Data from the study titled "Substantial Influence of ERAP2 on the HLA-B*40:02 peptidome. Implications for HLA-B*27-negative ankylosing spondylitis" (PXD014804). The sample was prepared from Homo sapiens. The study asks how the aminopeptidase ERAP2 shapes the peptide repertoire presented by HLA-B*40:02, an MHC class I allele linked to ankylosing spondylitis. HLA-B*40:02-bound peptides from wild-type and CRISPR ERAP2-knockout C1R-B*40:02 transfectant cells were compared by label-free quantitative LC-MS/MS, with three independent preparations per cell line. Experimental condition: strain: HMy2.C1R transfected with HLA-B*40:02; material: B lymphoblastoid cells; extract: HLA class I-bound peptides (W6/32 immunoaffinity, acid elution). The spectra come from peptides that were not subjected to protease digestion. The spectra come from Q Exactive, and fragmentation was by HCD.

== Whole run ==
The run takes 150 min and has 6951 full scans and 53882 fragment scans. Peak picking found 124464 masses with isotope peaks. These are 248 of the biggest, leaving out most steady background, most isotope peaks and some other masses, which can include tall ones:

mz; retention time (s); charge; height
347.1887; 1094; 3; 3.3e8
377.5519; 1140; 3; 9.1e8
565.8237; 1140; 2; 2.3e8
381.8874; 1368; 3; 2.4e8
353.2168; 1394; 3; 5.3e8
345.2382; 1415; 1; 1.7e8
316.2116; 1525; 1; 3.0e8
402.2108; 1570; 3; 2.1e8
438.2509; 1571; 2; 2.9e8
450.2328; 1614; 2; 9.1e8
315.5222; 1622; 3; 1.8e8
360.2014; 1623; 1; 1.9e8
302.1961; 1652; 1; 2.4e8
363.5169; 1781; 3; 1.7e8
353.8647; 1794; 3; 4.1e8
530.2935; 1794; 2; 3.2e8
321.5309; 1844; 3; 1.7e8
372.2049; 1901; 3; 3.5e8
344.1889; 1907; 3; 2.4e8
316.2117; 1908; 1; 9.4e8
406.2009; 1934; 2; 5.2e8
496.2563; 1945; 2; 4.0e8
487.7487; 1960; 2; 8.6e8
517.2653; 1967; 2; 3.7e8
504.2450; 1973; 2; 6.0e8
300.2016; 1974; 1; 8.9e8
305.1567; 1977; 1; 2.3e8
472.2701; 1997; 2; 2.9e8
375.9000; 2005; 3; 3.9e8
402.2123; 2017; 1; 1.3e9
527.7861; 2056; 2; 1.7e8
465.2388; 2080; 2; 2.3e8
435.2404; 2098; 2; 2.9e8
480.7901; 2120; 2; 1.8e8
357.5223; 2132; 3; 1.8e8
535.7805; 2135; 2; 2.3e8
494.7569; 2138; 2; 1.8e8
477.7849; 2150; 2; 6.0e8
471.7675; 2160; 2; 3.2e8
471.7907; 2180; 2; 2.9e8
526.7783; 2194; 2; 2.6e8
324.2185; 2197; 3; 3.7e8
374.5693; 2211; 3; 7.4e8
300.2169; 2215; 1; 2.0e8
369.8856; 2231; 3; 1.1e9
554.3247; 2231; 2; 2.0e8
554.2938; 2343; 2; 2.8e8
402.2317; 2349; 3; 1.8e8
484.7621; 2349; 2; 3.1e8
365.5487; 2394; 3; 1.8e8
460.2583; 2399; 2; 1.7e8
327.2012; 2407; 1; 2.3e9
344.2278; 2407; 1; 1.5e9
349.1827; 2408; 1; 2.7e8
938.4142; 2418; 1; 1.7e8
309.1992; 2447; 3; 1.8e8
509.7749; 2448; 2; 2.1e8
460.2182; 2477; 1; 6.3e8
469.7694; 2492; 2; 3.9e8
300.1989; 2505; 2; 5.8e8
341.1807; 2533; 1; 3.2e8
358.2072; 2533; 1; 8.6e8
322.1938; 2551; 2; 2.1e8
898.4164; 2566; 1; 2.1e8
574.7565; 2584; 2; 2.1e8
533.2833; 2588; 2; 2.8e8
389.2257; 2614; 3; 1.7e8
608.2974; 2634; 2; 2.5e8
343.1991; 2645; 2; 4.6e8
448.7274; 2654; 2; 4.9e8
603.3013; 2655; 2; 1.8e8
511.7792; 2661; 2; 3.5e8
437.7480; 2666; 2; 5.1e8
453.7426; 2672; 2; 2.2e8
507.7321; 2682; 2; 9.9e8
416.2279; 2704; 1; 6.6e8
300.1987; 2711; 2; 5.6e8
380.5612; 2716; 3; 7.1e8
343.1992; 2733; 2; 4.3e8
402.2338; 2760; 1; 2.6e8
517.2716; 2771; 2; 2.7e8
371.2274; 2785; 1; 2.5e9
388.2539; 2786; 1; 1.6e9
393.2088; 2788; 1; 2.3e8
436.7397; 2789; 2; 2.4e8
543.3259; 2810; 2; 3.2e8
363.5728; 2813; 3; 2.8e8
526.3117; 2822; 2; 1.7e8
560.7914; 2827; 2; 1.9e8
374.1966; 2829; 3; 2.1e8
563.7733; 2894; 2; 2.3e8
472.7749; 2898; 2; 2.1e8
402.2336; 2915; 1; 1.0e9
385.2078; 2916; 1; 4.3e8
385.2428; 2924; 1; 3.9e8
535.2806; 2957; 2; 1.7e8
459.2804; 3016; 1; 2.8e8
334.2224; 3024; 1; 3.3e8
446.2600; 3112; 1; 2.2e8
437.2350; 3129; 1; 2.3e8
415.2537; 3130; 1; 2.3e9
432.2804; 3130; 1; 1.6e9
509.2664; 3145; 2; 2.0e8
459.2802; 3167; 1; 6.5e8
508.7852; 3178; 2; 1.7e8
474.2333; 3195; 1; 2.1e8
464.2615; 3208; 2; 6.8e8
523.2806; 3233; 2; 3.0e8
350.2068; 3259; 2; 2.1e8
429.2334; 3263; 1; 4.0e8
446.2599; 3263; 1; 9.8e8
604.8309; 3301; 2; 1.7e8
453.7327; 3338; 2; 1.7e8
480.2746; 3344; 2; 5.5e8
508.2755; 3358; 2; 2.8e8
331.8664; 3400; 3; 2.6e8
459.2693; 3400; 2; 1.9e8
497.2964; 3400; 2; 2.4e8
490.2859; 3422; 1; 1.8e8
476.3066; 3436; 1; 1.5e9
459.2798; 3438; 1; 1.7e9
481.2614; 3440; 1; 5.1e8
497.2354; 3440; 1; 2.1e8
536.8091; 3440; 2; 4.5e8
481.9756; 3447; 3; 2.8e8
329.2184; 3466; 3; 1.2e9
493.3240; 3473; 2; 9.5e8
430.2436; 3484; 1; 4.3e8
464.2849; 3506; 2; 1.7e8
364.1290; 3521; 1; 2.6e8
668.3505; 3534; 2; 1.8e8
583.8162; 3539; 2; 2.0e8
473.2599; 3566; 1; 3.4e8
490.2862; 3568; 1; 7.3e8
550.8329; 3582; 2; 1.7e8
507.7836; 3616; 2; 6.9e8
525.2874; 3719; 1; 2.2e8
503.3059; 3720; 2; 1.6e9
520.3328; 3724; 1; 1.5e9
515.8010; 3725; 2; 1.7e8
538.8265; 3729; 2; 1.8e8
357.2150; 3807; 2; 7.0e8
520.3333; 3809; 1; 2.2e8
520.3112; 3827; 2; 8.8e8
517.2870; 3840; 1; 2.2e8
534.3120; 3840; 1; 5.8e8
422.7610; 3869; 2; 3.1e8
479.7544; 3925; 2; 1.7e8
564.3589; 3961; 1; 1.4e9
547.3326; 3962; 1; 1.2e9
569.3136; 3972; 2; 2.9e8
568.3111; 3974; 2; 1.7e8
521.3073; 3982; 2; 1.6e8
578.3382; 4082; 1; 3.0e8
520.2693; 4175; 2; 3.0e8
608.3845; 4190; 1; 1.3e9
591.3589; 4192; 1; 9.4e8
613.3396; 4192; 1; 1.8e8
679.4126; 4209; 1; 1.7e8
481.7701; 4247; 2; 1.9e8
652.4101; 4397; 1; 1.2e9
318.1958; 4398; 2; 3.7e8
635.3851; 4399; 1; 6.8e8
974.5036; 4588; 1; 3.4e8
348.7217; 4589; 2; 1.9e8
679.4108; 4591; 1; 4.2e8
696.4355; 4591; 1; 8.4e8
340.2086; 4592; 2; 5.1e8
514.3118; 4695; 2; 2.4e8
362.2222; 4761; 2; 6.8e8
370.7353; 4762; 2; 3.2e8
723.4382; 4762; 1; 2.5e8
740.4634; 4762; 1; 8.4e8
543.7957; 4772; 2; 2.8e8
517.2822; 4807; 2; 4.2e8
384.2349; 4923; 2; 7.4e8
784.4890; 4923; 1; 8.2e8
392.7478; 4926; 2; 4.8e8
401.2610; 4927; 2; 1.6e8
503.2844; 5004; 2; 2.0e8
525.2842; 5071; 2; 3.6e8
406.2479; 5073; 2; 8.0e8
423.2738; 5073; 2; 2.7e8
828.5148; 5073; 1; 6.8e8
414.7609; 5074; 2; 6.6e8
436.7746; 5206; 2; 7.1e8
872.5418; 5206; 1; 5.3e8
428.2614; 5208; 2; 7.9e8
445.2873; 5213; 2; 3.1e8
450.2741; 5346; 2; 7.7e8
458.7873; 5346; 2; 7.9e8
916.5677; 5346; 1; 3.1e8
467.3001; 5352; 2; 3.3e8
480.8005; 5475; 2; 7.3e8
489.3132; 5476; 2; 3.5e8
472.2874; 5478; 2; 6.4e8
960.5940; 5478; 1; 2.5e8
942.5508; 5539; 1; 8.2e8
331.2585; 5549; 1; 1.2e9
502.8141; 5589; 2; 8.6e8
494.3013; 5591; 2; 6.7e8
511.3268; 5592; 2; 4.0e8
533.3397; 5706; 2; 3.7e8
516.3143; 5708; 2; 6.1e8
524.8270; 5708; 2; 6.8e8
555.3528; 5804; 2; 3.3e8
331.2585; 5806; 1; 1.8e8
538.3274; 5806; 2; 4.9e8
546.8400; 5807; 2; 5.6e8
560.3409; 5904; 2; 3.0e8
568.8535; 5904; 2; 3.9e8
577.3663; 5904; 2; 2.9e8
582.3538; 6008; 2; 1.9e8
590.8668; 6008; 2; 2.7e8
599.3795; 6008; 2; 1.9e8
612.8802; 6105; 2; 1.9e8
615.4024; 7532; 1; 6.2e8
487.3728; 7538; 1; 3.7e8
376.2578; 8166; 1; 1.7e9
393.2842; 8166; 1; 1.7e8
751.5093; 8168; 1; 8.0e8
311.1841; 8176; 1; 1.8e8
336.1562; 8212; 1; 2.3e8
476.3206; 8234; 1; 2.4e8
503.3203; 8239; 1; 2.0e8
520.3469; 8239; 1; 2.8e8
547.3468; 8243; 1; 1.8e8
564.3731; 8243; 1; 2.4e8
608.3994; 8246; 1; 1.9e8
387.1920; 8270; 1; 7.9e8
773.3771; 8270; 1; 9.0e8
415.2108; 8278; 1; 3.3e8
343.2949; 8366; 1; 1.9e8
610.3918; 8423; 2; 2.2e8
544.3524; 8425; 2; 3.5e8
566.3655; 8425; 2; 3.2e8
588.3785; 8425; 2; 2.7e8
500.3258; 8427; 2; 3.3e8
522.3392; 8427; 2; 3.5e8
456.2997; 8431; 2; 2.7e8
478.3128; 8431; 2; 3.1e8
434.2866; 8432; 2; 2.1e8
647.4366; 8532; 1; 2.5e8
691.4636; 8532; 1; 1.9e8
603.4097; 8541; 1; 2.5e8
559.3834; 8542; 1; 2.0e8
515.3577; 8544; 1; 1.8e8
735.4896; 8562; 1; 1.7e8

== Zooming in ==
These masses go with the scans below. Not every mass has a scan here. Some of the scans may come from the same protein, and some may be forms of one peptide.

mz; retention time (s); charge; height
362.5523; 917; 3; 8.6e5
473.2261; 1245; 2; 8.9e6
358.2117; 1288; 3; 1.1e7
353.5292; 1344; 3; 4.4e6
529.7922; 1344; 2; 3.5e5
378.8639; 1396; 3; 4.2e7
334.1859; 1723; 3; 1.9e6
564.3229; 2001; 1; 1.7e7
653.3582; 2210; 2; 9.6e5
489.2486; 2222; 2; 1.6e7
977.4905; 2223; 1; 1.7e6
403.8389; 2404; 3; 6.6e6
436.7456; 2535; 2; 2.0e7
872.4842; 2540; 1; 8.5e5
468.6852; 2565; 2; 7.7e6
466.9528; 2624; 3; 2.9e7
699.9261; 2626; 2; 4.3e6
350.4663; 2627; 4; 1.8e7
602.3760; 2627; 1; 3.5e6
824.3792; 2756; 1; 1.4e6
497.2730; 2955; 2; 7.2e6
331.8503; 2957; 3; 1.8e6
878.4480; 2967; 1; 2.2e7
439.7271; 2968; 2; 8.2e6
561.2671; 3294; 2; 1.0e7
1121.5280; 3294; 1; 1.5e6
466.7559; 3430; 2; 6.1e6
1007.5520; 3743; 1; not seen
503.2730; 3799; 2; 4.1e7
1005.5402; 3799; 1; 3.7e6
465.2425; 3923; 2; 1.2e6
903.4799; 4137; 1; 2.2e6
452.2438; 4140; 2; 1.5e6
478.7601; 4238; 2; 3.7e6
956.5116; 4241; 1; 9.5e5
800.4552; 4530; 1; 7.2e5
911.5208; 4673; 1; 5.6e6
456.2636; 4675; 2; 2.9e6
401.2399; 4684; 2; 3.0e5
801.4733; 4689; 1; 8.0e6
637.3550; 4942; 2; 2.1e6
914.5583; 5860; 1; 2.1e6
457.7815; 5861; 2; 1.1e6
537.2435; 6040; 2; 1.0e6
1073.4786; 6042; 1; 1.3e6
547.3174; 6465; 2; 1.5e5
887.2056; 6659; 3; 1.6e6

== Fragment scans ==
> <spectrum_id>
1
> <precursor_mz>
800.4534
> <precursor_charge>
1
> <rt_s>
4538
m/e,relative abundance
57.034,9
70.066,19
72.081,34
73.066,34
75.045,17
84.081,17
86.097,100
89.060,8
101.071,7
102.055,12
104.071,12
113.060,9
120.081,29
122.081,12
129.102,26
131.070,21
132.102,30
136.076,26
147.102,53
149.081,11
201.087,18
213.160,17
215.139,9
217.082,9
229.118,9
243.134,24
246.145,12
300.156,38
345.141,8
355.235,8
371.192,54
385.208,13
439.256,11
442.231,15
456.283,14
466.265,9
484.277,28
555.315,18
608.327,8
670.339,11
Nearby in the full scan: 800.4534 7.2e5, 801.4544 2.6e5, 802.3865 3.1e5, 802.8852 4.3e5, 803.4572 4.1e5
Peak assignments: y1 at 132.102; y2 at 246.145; b2 at 201.087; b3 at 300.156; b4 at 371.192; b5 at 484.277; b6 at 555.315; b5-H2O at 466.265; a5 at 456.283; int(EV) at 229.118; int(VALA) at 355.235; immonium V at 72.081; immonium L/I at 86.097; immonium E at 102.055
ID: AEVALANL (confidence 99%)

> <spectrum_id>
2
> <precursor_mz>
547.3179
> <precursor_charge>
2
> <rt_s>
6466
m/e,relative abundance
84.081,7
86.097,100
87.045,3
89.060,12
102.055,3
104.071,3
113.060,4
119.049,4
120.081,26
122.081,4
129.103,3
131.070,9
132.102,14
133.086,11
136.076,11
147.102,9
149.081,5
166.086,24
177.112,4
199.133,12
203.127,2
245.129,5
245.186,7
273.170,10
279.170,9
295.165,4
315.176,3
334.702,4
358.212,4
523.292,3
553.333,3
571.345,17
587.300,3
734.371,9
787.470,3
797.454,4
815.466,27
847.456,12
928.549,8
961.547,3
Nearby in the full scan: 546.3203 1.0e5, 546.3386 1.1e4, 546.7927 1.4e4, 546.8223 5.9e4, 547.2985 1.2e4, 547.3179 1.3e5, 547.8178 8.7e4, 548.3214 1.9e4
Peak assignments: y1 at 166.086; y2 at 279.170; y4 at 523.292; b5 at 571.345; b6²⁺ at 334.702; b7 at 815.466; b8 at 928.549; b5-H2O at 553.333; b7-H2O at 797.454; a7 at 787.470; int(PF) at 245.129; int(LPF) at 358.212; immonium K-NH3 at 84.081; immonium L/I at 86.097; immonium E at 102.055; immonium F at 120.081
ID: KEVTLPFLF (confidence 99%)

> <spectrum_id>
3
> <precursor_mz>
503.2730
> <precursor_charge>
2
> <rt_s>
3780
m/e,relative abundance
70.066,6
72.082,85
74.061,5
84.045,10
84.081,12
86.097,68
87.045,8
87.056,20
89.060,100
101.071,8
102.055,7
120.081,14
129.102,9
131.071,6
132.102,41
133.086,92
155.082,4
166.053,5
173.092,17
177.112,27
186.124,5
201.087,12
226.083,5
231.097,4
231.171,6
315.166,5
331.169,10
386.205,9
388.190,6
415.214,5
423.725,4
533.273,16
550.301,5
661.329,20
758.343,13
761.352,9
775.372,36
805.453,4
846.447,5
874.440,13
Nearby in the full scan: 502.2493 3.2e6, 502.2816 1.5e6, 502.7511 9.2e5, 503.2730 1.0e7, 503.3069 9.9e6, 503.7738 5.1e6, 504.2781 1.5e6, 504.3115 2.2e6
Peak assignments: y1 at 132.102; y2 at 231.171; b3 at 315.166; b4 at 386.205; b5 at 533.273; b6 at 661.329; b6²⁺ at 331.169; b7 at 775.372; b7²⁺ at 388.190; b8 at 874.440; b7-NH3 at 758.343; a8 at 846.447; immonium V at 72.082; immonium Q-NH3 at 84.045; immonium K-NH3 at 84.081; immonium L/I at 86.097; immonium N at 87.056; immonium Q at 101.071; immonium F at 120.081
ID: KDAAFQNVL (confidence 99%)

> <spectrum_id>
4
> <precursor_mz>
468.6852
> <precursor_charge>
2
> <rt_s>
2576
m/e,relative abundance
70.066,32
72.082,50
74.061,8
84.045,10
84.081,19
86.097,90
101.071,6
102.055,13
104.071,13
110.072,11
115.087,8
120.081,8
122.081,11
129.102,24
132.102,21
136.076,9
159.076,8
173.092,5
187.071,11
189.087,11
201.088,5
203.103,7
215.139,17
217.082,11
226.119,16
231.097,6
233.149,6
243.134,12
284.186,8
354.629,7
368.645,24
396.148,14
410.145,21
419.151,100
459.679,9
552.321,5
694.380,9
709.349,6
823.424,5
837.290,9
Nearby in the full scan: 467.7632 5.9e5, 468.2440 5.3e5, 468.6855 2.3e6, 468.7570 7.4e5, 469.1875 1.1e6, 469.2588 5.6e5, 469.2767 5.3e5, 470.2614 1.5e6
Peak assignments: no assignments
ID: none found

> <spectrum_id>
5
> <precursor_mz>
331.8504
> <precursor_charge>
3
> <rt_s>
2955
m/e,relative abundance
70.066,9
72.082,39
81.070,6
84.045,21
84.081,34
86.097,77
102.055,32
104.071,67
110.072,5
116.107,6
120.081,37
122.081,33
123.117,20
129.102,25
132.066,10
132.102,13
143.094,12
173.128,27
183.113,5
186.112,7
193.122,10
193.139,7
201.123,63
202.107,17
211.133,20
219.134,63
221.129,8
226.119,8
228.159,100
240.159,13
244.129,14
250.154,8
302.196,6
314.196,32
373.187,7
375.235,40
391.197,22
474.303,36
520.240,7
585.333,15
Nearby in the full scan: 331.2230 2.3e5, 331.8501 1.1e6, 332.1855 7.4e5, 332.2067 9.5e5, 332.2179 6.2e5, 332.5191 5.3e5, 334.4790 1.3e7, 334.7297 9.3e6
Peak assignments: y1 at 132.102; y2 at 219.134; y3 at 375.235; y4 at 474.303; b2 at 244.129; b3 at 391.197; b4 at 520.240; y2-H2O at 201.123; y5-H2O at 585.333; b2-H2O at 226.119; b3-H2O at 373.187; immonium V at 72.082; immonium E-H2O at 84.045; immonium K-NH3 at 84.081; immonium L/I at 86.097; immonium E at 102.055; immonium F at 120.081
ID: KDFEVRSL (confidence 99%)

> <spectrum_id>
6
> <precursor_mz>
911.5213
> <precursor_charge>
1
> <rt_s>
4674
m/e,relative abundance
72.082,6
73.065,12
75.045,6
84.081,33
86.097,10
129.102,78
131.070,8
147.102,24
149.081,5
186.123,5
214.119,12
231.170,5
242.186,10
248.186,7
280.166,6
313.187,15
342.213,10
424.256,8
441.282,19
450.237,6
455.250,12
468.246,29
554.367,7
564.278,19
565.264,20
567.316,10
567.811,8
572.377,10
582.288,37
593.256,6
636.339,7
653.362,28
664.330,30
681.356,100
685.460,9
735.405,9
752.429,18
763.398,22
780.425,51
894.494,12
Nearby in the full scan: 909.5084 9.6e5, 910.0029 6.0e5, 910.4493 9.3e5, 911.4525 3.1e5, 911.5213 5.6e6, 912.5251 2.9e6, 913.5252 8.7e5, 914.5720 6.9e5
Peak assignments: y2 at 231.170; y5 at 572.377; y6 at 685.460; b4 at 468.246; b5 at 582.288; b6 at 681.356; b7 at 780.425; b4-H2O at 450.237; b5-H2O at 564.278; b5-NH3 at 565.264; b6-NH3 at 664.330; b7-NH3 at 763.398; a6 at 653.362; a7 at 752.429; p-NH3 at 894.494; int(NV-CO) at 186.123; int(NV) at 214.119; int(IK) at 242.186; int(NVV) at 313.187; int(KNV) at 342.213; int(KNVV) at 441.282; immonium V at 72.082; immonium K-NH3 at 84.081; immonium L/I at 86.097
ID: (-17.03)-QDIKNVVL (confidence 99%)

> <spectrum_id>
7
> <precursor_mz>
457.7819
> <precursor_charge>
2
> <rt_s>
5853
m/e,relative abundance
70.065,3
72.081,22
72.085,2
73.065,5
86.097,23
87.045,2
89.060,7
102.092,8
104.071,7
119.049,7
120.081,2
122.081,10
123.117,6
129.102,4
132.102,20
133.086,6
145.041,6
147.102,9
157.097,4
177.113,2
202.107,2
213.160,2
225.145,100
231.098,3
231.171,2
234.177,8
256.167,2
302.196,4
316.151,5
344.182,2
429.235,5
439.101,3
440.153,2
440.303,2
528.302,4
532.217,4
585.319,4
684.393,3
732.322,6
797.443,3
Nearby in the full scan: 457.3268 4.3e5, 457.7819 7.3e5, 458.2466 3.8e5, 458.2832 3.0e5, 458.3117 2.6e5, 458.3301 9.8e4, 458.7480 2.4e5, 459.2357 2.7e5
Peak assignments: y1 at 132.102; y2 at 231.171; b3 at 316.151; b4 at 429.235; b5 at 528.302; b7 at 684.393; y2-H2O at 213.160; int(VVG) at 256.167; immonium V at 72.081; immonium L/I at 86.097
ID: TDVLVVGVL (confidence 99%)

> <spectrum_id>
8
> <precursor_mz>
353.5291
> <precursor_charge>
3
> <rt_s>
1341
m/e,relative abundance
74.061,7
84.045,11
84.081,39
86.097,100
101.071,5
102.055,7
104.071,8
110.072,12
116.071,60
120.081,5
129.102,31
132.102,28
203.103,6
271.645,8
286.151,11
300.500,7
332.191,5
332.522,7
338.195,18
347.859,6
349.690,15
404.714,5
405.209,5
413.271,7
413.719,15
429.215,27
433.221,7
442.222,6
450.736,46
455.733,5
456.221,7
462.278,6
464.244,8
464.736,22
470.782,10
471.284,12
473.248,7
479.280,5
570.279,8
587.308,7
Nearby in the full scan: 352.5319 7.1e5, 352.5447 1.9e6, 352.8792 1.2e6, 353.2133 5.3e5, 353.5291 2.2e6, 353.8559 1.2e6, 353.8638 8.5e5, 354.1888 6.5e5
Peak assignments: y1 at 132.102; b2 at 286.151; b3 at 433.221; b4 at 570.279; b5²⁺ at 349.690; b6²⁺ at 413.719; b7²⁺ at 464.244; b6-H2O²⁺ at 404.714; b6-NH3²⁺ at 405.209; b7-NH3²⁺ at 455.733; immonium T at 74.061; immonium E-H2O at 84.045; immonium K-NH3 at 84.081; immonium L/I at 86.097; immonium Q at 101.071; immonium E at 102.055; immonium H at 110.072; immonium F at 120.081
ID: REFHKQTL (confidence 99%)

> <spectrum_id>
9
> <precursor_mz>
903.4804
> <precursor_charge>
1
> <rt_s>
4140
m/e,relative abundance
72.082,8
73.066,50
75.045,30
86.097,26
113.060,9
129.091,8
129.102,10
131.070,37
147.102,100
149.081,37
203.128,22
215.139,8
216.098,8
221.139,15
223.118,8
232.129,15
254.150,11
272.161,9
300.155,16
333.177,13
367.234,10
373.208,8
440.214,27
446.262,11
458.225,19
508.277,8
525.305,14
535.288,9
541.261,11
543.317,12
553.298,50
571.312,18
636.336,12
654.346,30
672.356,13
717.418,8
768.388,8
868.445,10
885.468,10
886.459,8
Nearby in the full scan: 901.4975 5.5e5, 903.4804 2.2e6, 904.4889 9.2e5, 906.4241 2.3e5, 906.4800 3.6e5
Peak assignments: y2 at 232.129; y3 at 333.177; y4 at 446.262; y7 at 717.418; b3 at 300.155; b5 at 458.225; b6 at 571.312; b7 at 672.356; b5-H2O at 440.214; b6-H2O at 553.298; b7-H2O at 654.346; b8-H2O at 768.388; a3 at 272.161; a6 at 543.317; p-H2O at 885.468; p-NH3 at 886.459; int(GTLT) at 373.208; immonium V at 72.082; immonium L/I at 86.097
ID: GELGTLTNV (confidence 99%)

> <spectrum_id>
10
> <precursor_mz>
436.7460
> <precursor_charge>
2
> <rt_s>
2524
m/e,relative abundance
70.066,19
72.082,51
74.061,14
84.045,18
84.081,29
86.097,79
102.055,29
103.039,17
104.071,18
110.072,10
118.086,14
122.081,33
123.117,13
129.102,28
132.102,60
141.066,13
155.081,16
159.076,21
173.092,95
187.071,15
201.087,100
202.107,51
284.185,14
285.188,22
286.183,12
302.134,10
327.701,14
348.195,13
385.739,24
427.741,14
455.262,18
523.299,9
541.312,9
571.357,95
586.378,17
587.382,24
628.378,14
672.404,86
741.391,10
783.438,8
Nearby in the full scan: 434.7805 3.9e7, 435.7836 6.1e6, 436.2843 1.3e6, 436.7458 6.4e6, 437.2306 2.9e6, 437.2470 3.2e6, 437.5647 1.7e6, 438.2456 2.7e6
Peak assignments: y1 at 132.102; y5 at 571.357; y5²⁺ at 286.183; y6 at 672.404; b2 at 201.087; b3 at 302.134; b7 at 741.391; y6-H2O²⁺ at 327.701; y7-H2O at 783.438; a2 at 173.092; p-H2O²⁺ at 427.741; immonium P at 70.066; immonium V at 72.082; immonium T at 74.061; immonium E-H2O at 84.045; immonium L/I at 86.097; immonium E at 102.055
ID: AETPRSVL (confidence 90%)

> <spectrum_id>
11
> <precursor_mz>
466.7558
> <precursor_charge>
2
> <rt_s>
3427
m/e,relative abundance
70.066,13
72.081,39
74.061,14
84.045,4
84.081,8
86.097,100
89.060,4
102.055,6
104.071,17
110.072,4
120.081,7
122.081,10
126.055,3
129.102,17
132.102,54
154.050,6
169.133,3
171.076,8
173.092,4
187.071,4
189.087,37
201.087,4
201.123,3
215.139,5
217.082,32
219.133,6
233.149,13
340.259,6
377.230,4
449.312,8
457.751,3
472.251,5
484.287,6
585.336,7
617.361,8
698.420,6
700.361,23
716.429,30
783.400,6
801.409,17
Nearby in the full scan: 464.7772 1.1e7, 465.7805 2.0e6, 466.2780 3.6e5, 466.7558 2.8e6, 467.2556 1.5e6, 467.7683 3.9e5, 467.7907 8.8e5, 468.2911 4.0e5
Peak assignments: y1 at 132.102; y2 at 233.149; y5 at 617.361; y6 at 716.429; b2 at 217.082; b4 at 472.251; b5 at 585.336; b6 at 700.361; b7 at 801.409; y2-H2O at 215.139; y6-H2O at 698.420; b7-H2O at 783.400; a2 at 189.087; p-H2O²⁺ at 457.751; int(VRLD) at 484.287; immonium V at 72.081; immonium T at 74.061; immonium E-H2O at 84.045; immonium L/I at 86.097; immonium E at 102.055
ID: SEVRLDTL (confidence 99%)

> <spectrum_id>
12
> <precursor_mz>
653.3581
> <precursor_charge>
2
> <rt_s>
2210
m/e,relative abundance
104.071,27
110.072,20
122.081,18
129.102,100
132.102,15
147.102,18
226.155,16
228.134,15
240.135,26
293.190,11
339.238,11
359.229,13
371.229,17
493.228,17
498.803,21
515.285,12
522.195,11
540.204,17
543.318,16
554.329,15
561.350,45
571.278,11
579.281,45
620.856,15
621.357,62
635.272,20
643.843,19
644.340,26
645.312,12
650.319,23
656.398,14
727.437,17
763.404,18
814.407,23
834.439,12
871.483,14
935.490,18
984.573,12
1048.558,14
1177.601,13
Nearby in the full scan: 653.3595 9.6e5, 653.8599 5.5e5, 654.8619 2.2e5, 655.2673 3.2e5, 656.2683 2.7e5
Peak assignments: y5 at 579.281; y6 at 650.319; y7 at 763.404; y8 at 834.439; y9 at 935.490; y10 at 1048.558; y11 at 1177.601; b3 at 371.229; b5 at 543.318; b6 at 656.398; b7 at 727.437; y1-H2O at 129.102; y5-CH4SO at 515.285; y9-CH4SO at 871.483; y10-CH4SO at 984.573; b2-H2O at 240.135; p-CH4SO²⁺ at 621.357
ID: KEITALAPSTM(+15.99)K (confidence 99%)

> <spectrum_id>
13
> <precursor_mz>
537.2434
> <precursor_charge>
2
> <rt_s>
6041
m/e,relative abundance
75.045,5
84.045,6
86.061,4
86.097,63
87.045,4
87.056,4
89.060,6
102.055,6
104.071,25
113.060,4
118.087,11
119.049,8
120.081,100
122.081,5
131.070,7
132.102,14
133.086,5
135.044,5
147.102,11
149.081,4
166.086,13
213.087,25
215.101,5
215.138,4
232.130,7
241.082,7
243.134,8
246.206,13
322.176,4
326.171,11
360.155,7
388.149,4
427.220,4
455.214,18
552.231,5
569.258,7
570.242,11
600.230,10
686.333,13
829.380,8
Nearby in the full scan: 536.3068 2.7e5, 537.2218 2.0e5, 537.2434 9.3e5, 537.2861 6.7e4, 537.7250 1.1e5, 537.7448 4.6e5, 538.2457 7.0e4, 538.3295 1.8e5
Peak assignments: y1 at 118.087; y2 at 232.130; y6 at 686.333; b2 at 241.082; b3 at 388.149; b5 at 600.230; y2-NH3 at 215.101; a1 at 84.045; a2 at 213.087; a3 at 360.155; int(LE-CO) at 215.138; int(LE) at 243.134; int(PDL) at 326.171; int(PDLE) at 455.214; int(PDLEN) at 569.258; immonium L/I at 86.097; immonium N at 87.056; immonium E at 102.055; immonium F at 120.081
ID: (-17.03)-QEFPDLENV (confidence 99%)

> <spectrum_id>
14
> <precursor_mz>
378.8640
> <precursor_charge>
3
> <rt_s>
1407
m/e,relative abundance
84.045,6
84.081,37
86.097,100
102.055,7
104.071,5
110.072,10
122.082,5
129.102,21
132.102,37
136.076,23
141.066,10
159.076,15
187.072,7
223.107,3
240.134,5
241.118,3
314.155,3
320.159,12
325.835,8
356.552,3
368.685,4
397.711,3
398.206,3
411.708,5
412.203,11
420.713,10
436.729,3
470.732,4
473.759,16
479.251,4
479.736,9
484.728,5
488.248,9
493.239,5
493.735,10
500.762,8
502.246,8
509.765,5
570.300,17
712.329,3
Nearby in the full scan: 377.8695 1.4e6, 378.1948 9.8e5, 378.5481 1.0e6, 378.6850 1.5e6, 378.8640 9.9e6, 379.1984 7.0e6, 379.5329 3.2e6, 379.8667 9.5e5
Peak assignments: no assignments
ID: no confident match

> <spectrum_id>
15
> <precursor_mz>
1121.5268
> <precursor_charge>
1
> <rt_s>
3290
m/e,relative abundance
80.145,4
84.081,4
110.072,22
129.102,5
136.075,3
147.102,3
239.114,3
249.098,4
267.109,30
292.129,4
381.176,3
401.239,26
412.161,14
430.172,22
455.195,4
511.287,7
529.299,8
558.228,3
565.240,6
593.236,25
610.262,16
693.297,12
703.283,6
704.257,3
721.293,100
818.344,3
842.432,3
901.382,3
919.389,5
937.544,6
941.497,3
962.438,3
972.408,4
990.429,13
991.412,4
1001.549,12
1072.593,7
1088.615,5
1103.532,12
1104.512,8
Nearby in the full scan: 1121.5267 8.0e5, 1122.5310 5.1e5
Peak assignments: y4 at 401.239; y5 at 529.299; b2 at 267.109; b3 at 430.172; b4 at 593.236; b5 at 721.293; b6 at 818.344; b7 at 919.389; b8 at 990.429; y5-H2O at 511.287; b5-H2O at 703.283; b7-H2O at 901.382; a2 at 239.114; a4 at 565.240; a5 at 693.297; a8 at 962.438; int(YQ) at 292.129; int(YYQ) at 455.195; immonium H at 110.072; immonium Y at 136.075
ID: HEYYQPTAL (confidence 99%)

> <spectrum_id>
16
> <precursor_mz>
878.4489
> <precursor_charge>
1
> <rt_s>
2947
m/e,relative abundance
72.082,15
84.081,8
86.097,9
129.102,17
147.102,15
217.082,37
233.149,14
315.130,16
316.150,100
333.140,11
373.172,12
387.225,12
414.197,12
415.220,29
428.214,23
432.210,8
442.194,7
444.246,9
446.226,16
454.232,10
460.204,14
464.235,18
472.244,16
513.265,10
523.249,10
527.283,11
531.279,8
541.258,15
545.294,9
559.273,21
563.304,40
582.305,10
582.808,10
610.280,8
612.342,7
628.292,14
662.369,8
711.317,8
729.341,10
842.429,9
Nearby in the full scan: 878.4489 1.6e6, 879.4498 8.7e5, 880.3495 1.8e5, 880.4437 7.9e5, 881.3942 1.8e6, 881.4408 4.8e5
Peak assignments: y2 at 233.149; y5 at 464.235; y6 at 563.304; y7 at 662.369; b2 at 217.082; b3 at 316.150; b4 at 415.220; b5 at 472.244; b6 at 559.273; y5-H2O at 446.226; y6-H2O at 545.294; b5-H2O at 454.232; b6-H2O at 541.258; b7-H2O at 628.292; b8-H2O at 729.341; a4 at 387.225; a5 at 444.246; a6 at 531.279; int(GSST) at 333.140; immonium V at 72.082; immonium L/I at 86.097
ID: SEVVGSSTL (confidence 99%)

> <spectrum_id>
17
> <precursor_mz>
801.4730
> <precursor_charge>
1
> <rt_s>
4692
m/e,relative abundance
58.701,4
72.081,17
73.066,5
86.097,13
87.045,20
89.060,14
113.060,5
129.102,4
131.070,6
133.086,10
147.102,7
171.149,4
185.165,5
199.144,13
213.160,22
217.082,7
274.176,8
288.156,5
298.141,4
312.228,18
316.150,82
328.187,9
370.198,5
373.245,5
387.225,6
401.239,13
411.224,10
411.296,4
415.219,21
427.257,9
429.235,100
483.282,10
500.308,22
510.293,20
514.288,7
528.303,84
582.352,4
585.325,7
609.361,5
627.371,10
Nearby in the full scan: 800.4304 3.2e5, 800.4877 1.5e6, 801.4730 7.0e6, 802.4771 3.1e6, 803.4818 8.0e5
Relative to scan 7, the neutral mass is about 113.08 Da lighter. Shared peaks include scan 7's b3, b4 and b5.
Peak assignments: y3 at 274.176; y4 at 373.245; b2 at 217.082; b3 at 316.150; b4 at 429.235; b5 at 528.303; b6 at 627.371; b4-H2O at 411.224; b5-H2O at 510.293; b6-H2O at 609.361; a3 at 288.156; a4 at 401.239; a5 at 500.308; int(VV-CO) at 171.149; int(VL-CO) at 185.165; int(VV) at 199.144; int(VL) at 213.160; int(VLV) at 312.228; int(DVL) at 328.187; int(VLVV) at 411.296; int(DVLV) at 427.257; immonium V at 72.081; immonium L/I at 86.097
ID: TDVLVVGV (confidence 85%); else SEVIVVVG (confidence 10%)

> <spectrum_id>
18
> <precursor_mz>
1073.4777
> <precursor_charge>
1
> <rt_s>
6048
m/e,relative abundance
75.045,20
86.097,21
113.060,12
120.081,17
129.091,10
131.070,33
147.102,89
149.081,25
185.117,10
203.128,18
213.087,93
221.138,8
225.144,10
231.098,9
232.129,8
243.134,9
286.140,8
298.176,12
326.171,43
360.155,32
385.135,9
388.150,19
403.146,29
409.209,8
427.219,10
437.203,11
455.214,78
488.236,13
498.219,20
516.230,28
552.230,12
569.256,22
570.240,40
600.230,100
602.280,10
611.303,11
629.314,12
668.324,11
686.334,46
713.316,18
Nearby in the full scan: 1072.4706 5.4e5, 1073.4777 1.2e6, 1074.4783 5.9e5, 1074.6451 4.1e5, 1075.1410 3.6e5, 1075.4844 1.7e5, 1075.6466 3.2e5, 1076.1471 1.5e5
Same neutral mass as scan 13, in a different charge state and at about the same time. The peaks in common include scan 13's b3, b5, y2 and y6.
Peak assignments: y2 at 232.129; y6 at 686.334; b3 at 388.150; b5 at 600.230; b6 at 713.316; y6-H2O at 668.324; a2 at 213.087; a3 at 360.155; int(PDL) at 326.171; int(PDLE) at 455.214; int(PDLEN) at 569.256; immonium L/I at 86.097; immonium F at 120.081
ID: (-17.03)-QEFPDLENV (confidence 99%)

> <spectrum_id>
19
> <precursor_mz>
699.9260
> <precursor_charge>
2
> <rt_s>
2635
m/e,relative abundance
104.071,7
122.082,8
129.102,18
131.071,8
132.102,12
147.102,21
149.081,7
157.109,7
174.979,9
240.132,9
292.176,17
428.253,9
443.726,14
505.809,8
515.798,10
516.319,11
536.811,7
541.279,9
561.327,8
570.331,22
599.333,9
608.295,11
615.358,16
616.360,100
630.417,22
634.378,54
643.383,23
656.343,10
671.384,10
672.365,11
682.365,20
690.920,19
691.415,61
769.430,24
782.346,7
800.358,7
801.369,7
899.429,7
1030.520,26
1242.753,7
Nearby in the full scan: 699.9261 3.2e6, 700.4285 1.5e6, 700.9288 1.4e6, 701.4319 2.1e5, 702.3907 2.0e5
Peak assignments: y1 at 132.102; y5 at 630.417; y10 at 1242.753; b6 at 769.430; b8²⁺ at 505.809; b9²⁺ at 570.331; b10²⁺ at 634.378; b9-H2O²⁺ at 561.327; p-H2O²⁺ at 690.920; p-NH3²⁺ at 691.415
ID: REIVRDIKEKL (confidence 98%)

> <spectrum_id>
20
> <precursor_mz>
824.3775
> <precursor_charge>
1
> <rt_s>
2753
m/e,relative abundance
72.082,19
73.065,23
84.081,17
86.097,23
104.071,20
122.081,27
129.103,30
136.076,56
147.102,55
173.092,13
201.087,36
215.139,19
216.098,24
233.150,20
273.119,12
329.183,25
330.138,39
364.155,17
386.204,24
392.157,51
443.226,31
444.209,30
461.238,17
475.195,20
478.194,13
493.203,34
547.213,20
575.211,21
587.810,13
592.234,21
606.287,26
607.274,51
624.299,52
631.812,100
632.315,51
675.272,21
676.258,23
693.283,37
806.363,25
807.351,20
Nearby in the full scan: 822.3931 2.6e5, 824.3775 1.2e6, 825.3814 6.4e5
Peak assignments: y2 at 233.150; y5 at 461.238; y6 at 624.299; b2 at 201.087; b3 at 364.155; b5 at 478.194; b6 at 592.234; b7 at 693.283; y2-H2O at 215.139; y3-H2O at 329.183; y4-H2O at 386.204; y5-H2O at 443.226; y5-NH3 at 444.209; y6-H2O at 606.287; y6-NH3 at 607.274; b6-NH3 at 575.211; b7-H2O at 675.272; b7-NH3 at 676.258; a2 at 173.092; p-H2O at 806.363; p-NH3 at 807.351; int(NT) at 216.098; int(GNT) at 273.119; int(YGGN) at 392.157; immonium L/I at 86.097; immonium Y at 136.076
ID: AEYGGNTL (confidence 99%)

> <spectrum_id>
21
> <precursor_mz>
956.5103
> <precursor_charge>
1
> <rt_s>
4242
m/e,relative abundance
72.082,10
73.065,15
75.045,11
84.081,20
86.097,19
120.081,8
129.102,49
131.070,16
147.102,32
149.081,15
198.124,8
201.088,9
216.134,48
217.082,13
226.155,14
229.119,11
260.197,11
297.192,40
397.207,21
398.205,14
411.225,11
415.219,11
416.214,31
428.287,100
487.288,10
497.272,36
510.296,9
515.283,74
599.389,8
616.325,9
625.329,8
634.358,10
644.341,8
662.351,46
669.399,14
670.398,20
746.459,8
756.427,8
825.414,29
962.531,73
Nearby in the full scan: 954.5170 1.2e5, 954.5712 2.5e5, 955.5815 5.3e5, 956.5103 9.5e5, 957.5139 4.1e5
Peak assignments: y5 at 669.399; y6 at 756.427; b2 at 201.088; b4 at 416.214; b5 at 515.283; b6 at 662.351; b7 at 825.414; b4-H2O at 398.205; b5-H2O at 497.272; b6-H2O at 644.341; a5 at 487.288; a6 at 634.358; immonium V at 72.082; immonium K-NH3 at 84.081; immonium L/I at 86.097; immonium F at 120.081
ID: AESKVFYL (confidence 99%)

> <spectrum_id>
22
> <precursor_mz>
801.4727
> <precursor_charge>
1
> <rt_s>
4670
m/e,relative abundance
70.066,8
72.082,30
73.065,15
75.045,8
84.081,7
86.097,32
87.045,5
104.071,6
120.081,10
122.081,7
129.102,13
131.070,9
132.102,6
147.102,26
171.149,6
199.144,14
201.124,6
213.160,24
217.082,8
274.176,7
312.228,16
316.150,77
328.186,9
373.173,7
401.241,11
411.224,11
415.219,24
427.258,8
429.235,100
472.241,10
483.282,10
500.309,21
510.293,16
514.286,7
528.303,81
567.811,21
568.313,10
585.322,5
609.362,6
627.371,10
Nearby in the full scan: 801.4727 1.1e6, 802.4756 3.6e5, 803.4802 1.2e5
The same precursor as scan 17 and at about the same time. Recurring here: that scan's b2, b3, b4, b5, b6 and y3.
Peak assignments: y3 at 274.176; b2 at 217.082; b3 at 316.150; b4 at 429.235; b5 at 528.303; b6 at 627.371; b4-H2O at 411.224; b5-H2O at 510.293; b6-H2O at 609.362; a4 at 401.241; a5 at 500.309; int(VV-CO) at 171.149; int(VV) at 199.144; int(VL) at 213.160; int(VLV) at 312.228; int(DVL) at 328.186; int(DVLV) at 427.258; immonium V at 72.082; immonium L/I at 86.097
ID: TDVLVVGV (confidence 85%); else SEVIVVVG (confidence 10%)

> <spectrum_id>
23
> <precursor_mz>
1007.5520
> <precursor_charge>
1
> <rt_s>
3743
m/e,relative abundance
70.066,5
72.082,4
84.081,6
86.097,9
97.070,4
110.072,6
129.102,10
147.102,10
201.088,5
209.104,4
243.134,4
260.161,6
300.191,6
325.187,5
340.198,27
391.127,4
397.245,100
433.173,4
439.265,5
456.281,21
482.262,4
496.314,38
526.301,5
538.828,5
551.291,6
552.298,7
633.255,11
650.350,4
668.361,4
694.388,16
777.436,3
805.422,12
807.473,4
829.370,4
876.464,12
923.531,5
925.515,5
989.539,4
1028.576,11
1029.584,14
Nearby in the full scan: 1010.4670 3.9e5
Peak assignments: y3 at 340.198; y4 at 439.265; y5 at 526.301; y7 at 694.388; y8 at 807.473; b2 at 201.088; b5 at 482.262; b7 at 668.361; b8 at 805.422; b9 at 876.464; b7-H2O at 650.350; p-H2O at 989.539; immonium P at 70.066; immonium V at 72.082; immonium L/I at 86.097; immonium H at 110.072
ID: AELPASVHAL (confidence 99%)

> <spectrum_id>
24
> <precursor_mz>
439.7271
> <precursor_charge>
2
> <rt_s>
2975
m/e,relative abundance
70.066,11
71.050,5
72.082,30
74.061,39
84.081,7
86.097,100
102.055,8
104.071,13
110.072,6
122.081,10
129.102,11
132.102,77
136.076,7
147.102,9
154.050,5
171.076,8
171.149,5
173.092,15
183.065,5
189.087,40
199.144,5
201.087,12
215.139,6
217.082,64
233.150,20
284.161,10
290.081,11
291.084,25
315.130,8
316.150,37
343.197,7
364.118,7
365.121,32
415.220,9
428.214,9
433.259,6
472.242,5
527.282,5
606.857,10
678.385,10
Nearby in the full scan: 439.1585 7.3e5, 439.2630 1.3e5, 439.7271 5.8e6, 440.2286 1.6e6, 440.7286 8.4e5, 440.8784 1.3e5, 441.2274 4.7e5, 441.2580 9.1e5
Same neutral mass as scan 16, at another charge and at about the same time. The peaks in common include that scan's b2, b3, b4, b5 and y2.
Peak assignments: y1 at 132.102; y2 at 233.150; b2 at 217.082; b3 at 316.150; b4 at 415.220; b5 at 472.242; y2-H2O at 215.139; a2 at 189.087; int(VV-CO) at 171.149; int(VV) at 199.144; int(VVGS) at 343.197; immonium V at 72.082; immonium T at 74.061; immonium L/I at 86.097; immonium E at 102.055
ID: SEVVGSSTL (confidence 99%)

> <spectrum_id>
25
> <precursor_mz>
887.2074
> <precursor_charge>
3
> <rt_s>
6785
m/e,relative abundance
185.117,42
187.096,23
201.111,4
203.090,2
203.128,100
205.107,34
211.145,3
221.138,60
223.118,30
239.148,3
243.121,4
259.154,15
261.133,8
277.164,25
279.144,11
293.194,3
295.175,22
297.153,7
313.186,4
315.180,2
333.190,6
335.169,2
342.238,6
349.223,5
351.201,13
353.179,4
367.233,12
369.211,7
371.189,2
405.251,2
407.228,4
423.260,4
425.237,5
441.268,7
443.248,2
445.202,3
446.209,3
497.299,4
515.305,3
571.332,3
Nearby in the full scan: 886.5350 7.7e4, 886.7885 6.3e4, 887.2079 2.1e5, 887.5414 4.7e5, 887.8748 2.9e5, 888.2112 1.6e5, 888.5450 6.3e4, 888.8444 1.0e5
Peak assignments: no assignments
ID: none found

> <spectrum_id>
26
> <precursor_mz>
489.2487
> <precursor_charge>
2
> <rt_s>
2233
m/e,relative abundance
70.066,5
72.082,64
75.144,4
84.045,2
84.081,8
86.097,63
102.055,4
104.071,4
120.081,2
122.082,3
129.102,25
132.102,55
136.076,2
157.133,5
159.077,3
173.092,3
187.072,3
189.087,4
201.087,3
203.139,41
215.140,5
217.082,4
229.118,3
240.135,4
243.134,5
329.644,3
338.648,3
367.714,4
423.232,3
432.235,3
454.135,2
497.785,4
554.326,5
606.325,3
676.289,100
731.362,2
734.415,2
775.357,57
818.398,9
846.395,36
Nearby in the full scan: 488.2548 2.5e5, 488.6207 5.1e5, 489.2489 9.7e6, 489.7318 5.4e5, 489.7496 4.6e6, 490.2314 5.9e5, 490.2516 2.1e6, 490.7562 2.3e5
Peak assignments: y1 at 132.102; y2 at 203.139; b6 at 676.289; b6²⁺ at 338.648; b7 at 775.357; b8 at 846.395; b6-H2O²⁺ at 329.644; a8 at 818.398; int(TS) at 189.087; immonium V at 72.082; immonium E-H2O at 84.045; immonium L/I at 86.097; immonium E at 102.055
ID: RETSSDVAL (confidence 90%)

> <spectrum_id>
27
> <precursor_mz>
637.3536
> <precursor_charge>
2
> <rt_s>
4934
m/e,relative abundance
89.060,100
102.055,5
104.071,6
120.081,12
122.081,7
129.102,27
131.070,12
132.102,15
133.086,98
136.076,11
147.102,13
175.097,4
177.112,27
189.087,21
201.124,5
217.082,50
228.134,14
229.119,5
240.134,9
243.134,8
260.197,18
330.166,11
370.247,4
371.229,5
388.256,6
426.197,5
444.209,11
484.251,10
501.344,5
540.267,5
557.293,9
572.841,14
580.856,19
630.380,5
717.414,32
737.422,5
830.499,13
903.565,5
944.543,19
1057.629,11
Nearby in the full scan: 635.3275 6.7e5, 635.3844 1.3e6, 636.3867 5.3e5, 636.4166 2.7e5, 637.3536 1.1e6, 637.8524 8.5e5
Peak assignments: y1 at 132.102; y2 at 260.197; y3 at 388.256; y4 at 501.344; y5 at 630.380; y6 at 717.414; y7 at 830.499; y8 at 944.543; y9 at 1057.629; b2 at 217.082; b3 at 330.166; b4 at 444.209; b5 at 557.293; y3-H2O at 370.247; y3-NH3 at 371.229; b4-H2O at 426.197; b5-NH3 at 540.267; a2 at 189.087; immonium E at 102.055
ID: SELNISEIQKL (confidence 99%)

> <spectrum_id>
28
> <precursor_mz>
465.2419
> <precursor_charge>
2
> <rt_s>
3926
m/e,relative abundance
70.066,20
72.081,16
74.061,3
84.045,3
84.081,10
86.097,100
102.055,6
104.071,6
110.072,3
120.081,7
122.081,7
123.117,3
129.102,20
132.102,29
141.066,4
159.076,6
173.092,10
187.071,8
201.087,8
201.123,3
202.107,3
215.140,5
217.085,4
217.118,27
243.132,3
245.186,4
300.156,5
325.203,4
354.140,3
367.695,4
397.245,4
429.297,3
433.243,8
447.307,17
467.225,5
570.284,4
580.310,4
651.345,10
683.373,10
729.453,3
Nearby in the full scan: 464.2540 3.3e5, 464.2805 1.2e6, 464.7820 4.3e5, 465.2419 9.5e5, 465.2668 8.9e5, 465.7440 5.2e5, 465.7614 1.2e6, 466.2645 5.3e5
Peak assignments: y1 at 132.102; b2 at 217.085; b3 at 354.140; b4 at 467.225; b5 at 580.310; b6 at 651.345; y2-CH4SO at 215.140; a1 at 74.061; p-CH4SO²⁺ at 433.243; immonium L/I at 86.097; immonium H at 110.072
ID: TDHLIAM(+15.99)L (confidence 99%)

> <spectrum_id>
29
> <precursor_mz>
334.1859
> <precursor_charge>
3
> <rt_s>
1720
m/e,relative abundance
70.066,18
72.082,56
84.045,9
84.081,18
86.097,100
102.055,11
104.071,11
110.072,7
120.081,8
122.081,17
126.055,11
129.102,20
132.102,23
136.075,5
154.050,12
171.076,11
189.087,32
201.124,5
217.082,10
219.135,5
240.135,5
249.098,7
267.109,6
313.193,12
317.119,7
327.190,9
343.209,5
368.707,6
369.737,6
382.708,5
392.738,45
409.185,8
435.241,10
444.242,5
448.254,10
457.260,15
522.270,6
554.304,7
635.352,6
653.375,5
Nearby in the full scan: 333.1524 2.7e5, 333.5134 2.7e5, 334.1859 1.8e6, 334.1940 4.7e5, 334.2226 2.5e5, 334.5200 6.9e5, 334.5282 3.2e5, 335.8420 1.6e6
Peak assignments: y1 at 132.102; y2 at 219.135; b2 at 267.109; b4²⁺ at 240.135; y2-H2O at 201.124; b2-H2O at 249.098; b7-H2O²⁺ at 382.708; immonium V at 72.082; immonium E-H2O at 84.045; immonium L/I at 86.097; immonium E at 102.055; immonium H at 110.072; immonium F at 120.081
ID: HELVFGVSL (confidence 80%)

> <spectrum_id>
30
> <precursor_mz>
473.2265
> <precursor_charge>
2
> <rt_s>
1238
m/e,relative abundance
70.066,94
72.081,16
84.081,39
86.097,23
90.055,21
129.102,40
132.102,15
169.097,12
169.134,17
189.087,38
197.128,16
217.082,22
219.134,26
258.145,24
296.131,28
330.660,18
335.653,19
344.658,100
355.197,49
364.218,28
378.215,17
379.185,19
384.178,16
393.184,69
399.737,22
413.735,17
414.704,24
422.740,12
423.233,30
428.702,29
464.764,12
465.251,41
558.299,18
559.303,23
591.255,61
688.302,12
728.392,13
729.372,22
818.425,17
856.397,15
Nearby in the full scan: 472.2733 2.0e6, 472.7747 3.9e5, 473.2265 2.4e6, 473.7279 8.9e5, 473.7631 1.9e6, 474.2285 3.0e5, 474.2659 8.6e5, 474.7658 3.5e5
Peak assignments: y1 at 90.055; y3 at 258.145; y4 at 355.197; y7 at 729.372; b2 at 217.082; b5 at 591.255; b5²⁺ at 296.131; b6 at 688.302; b6²⁺ at 344.658; b7²⁺ at 393.184; b8 at 856.397; b8²⁺ at 428.702; b6-H2O²⁺ at 335.653; b7-H2O²⁺ at 384.178; a2 at 189.087; int(AP) at 169.097; immonium P at 70.066
ID: SEM(+15.99)RAPPAA (confidence 99%)

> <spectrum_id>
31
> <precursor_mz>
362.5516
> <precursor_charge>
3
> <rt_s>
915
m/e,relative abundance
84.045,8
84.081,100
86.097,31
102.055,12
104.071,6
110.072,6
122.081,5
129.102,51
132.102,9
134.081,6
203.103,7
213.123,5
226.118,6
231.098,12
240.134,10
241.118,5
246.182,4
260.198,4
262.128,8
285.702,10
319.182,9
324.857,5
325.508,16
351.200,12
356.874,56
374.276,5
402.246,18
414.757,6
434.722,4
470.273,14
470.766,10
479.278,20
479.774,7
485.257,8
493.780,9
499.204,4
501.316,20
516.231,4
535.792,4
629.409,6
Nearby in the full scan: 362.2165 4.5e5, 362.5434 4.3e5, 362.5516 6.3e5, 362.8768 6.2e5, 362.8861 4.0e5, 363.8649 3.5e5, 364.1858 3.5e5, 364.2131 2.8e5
Peak assignments: y1 at 132.102; y3 at 402.246; y4 at 501.316; y5 at 629.409; y7²⁺ at 414.757; y8²⁺ at 479.278; y8-H2O²⁺ at 470.273; y8-NH3²⁺ at 470.766; b2-H2O at 240.134; b2-NH3 at 241.118; p-NH3³⁺ at 356.874; immonium E-H2O at 84.045; immonium K-NH3 at 84.081; immonium L/I at 86.097; immonium E at 102.055
ID: KEAQKVNRL (confidence 99%)

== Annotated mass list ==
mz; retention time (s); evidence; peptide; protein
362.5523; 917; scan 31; KEAQKVNRL; KIF27
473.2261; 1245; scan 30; SEM(+15.99)RAPPAA; UBTF
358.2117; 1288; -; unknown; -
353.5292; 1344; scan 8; REFHKQTL; MED17
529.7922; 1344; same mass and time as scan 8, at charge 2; REFHKQTL; MED17
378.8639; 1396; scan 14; unknown; -
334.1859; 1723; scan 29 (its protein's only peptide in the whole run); HELVFGVSL (uncertain); BLMH, if the peptide is right (rests on one peptide)
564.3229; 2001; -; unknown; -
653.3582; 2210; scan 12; KEITALAPSTM(+15.99)K; ACTG1 (or a close relative)
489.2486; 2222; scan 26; RETSSDVAL; DFFA
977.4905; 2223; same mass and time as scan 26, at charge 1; RETSSDVAL; DFFA
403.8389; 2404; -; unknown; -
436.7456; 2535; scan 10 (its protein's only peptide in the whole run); AETPRSVL; AP1S2 (rests on one peptide)
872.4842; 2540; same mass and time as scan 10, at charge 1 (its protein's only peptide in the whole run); AETPRSVL; AP1S2 (rests on one peptide)
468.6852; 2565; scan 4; unknown; -
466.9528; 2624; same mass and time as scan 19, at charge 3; REIVRDIKEKL; ACTG1 (or a close relative)
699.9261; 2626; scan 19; REIVRDIKEKL; ACTG1 (or a close relative)
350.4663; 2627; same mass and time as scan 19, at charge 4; REIVRDIKEKL; ACTG1 (or a close relative)
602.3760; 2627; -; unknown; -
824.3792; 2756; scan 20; AEYGGNTL; HECTD4
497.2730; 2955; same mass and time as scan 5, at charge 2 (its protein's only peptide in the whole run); KDFEVRSL; CIT (rests on one peptide)
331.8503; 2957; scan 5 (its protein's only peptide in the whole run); KDFEVRSL; CIT (rests on one peptide)
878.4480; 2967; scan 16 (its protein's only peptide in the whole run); SEVVGSSTL; CREB5 (rests on one peptide)
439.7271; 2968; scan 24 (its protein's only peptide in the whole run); SEVVGSSTL; CREB5 (rests on one peptide)
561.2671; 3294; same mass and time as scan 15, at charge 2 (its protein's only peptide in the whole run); HEYYQPTAL; PLEKHM1 (rests on one peptide)
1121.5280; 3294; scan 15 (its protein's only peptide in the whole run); HEYYQPTAL; PLEKHM1 (rests on one peptide)
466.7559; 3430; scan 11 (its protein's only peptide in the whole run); SEVRLDTL; BLTP2 (rests on one peptide)
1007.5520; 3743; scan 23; AELPASVHAL; FLOT2
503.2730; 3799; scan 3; KDAAFQNVL; ATAD1
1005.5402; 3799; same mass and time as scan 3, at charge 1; KDAAFQNVL; ATAD1
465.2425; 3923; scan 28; TDHLIAM(+15.99)L; ARMC8
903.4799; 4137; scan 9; GELGTLTNV; DERA
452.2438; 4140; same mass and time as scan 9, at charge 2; GELGTLTNV; DERA
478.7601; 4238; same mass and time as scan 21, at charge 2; AESKVFYL; YWHAZ
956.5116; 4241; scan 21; AESKVFYL; YWHAZ
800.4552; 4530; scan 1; AEVALANL; BICD2 (or a close relative)
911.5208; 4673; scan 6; (-17.03)-QDIKNVVL; FLOT2
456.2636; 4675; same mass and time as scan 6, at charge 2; (-17.03)-QDIKNVVL; FLOT2
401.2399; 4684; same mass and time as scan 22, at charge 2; TDVLVVGV; SMG9
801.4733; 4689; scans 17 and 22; TDVLVVGV; SMG9
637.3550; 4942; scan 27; SELNISEIQKL; BICD2 (or a close relative)
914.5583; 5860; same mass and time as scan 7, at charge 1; TDVLVVGVL; SMG9
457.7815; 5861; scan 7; TDVLVVGVL; SMG9
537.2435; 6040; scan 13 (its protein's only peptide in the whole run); (-17.03)-QEFPDLENV; DNASE2 (rests on one peptide)
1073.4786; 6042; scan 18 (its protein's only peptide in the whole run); (-17.03)-QEFPDLENV; DNASE2 (rests on one peptide)
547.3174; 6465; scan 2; KEVTLPFLF; PIGN
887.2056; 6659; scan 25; unknown; -

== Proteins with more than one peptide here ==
- Scans 1 and 27: 2 peptides of Protein bicaudal D homolog 2 (BICD2, Q8TD16). These scans cover residues 338-348 and 704-711 of its 824 residues. Each could also come from a close relative.
- Scans 6 and 23: 2 peptides of Flotillin-2 (FLOT2, Q14254). These scans cover residues 97-104 and 400-409 of its 428 residues.
- Scans 7, 17 and 22: 2 peptides of Nonsense-mediated mRNA decay factor SMG9 (SMG9, Q9H0W8). These scans cover residues 202-210 of its 520 residues.
- Scans 12 and 19: 2 peptides of Actin, cytoplasmic 2 (ACTG1, P63261). These scans cover residues 206-216 and 315-326 of its 375 residues. Each could also come from a close relative.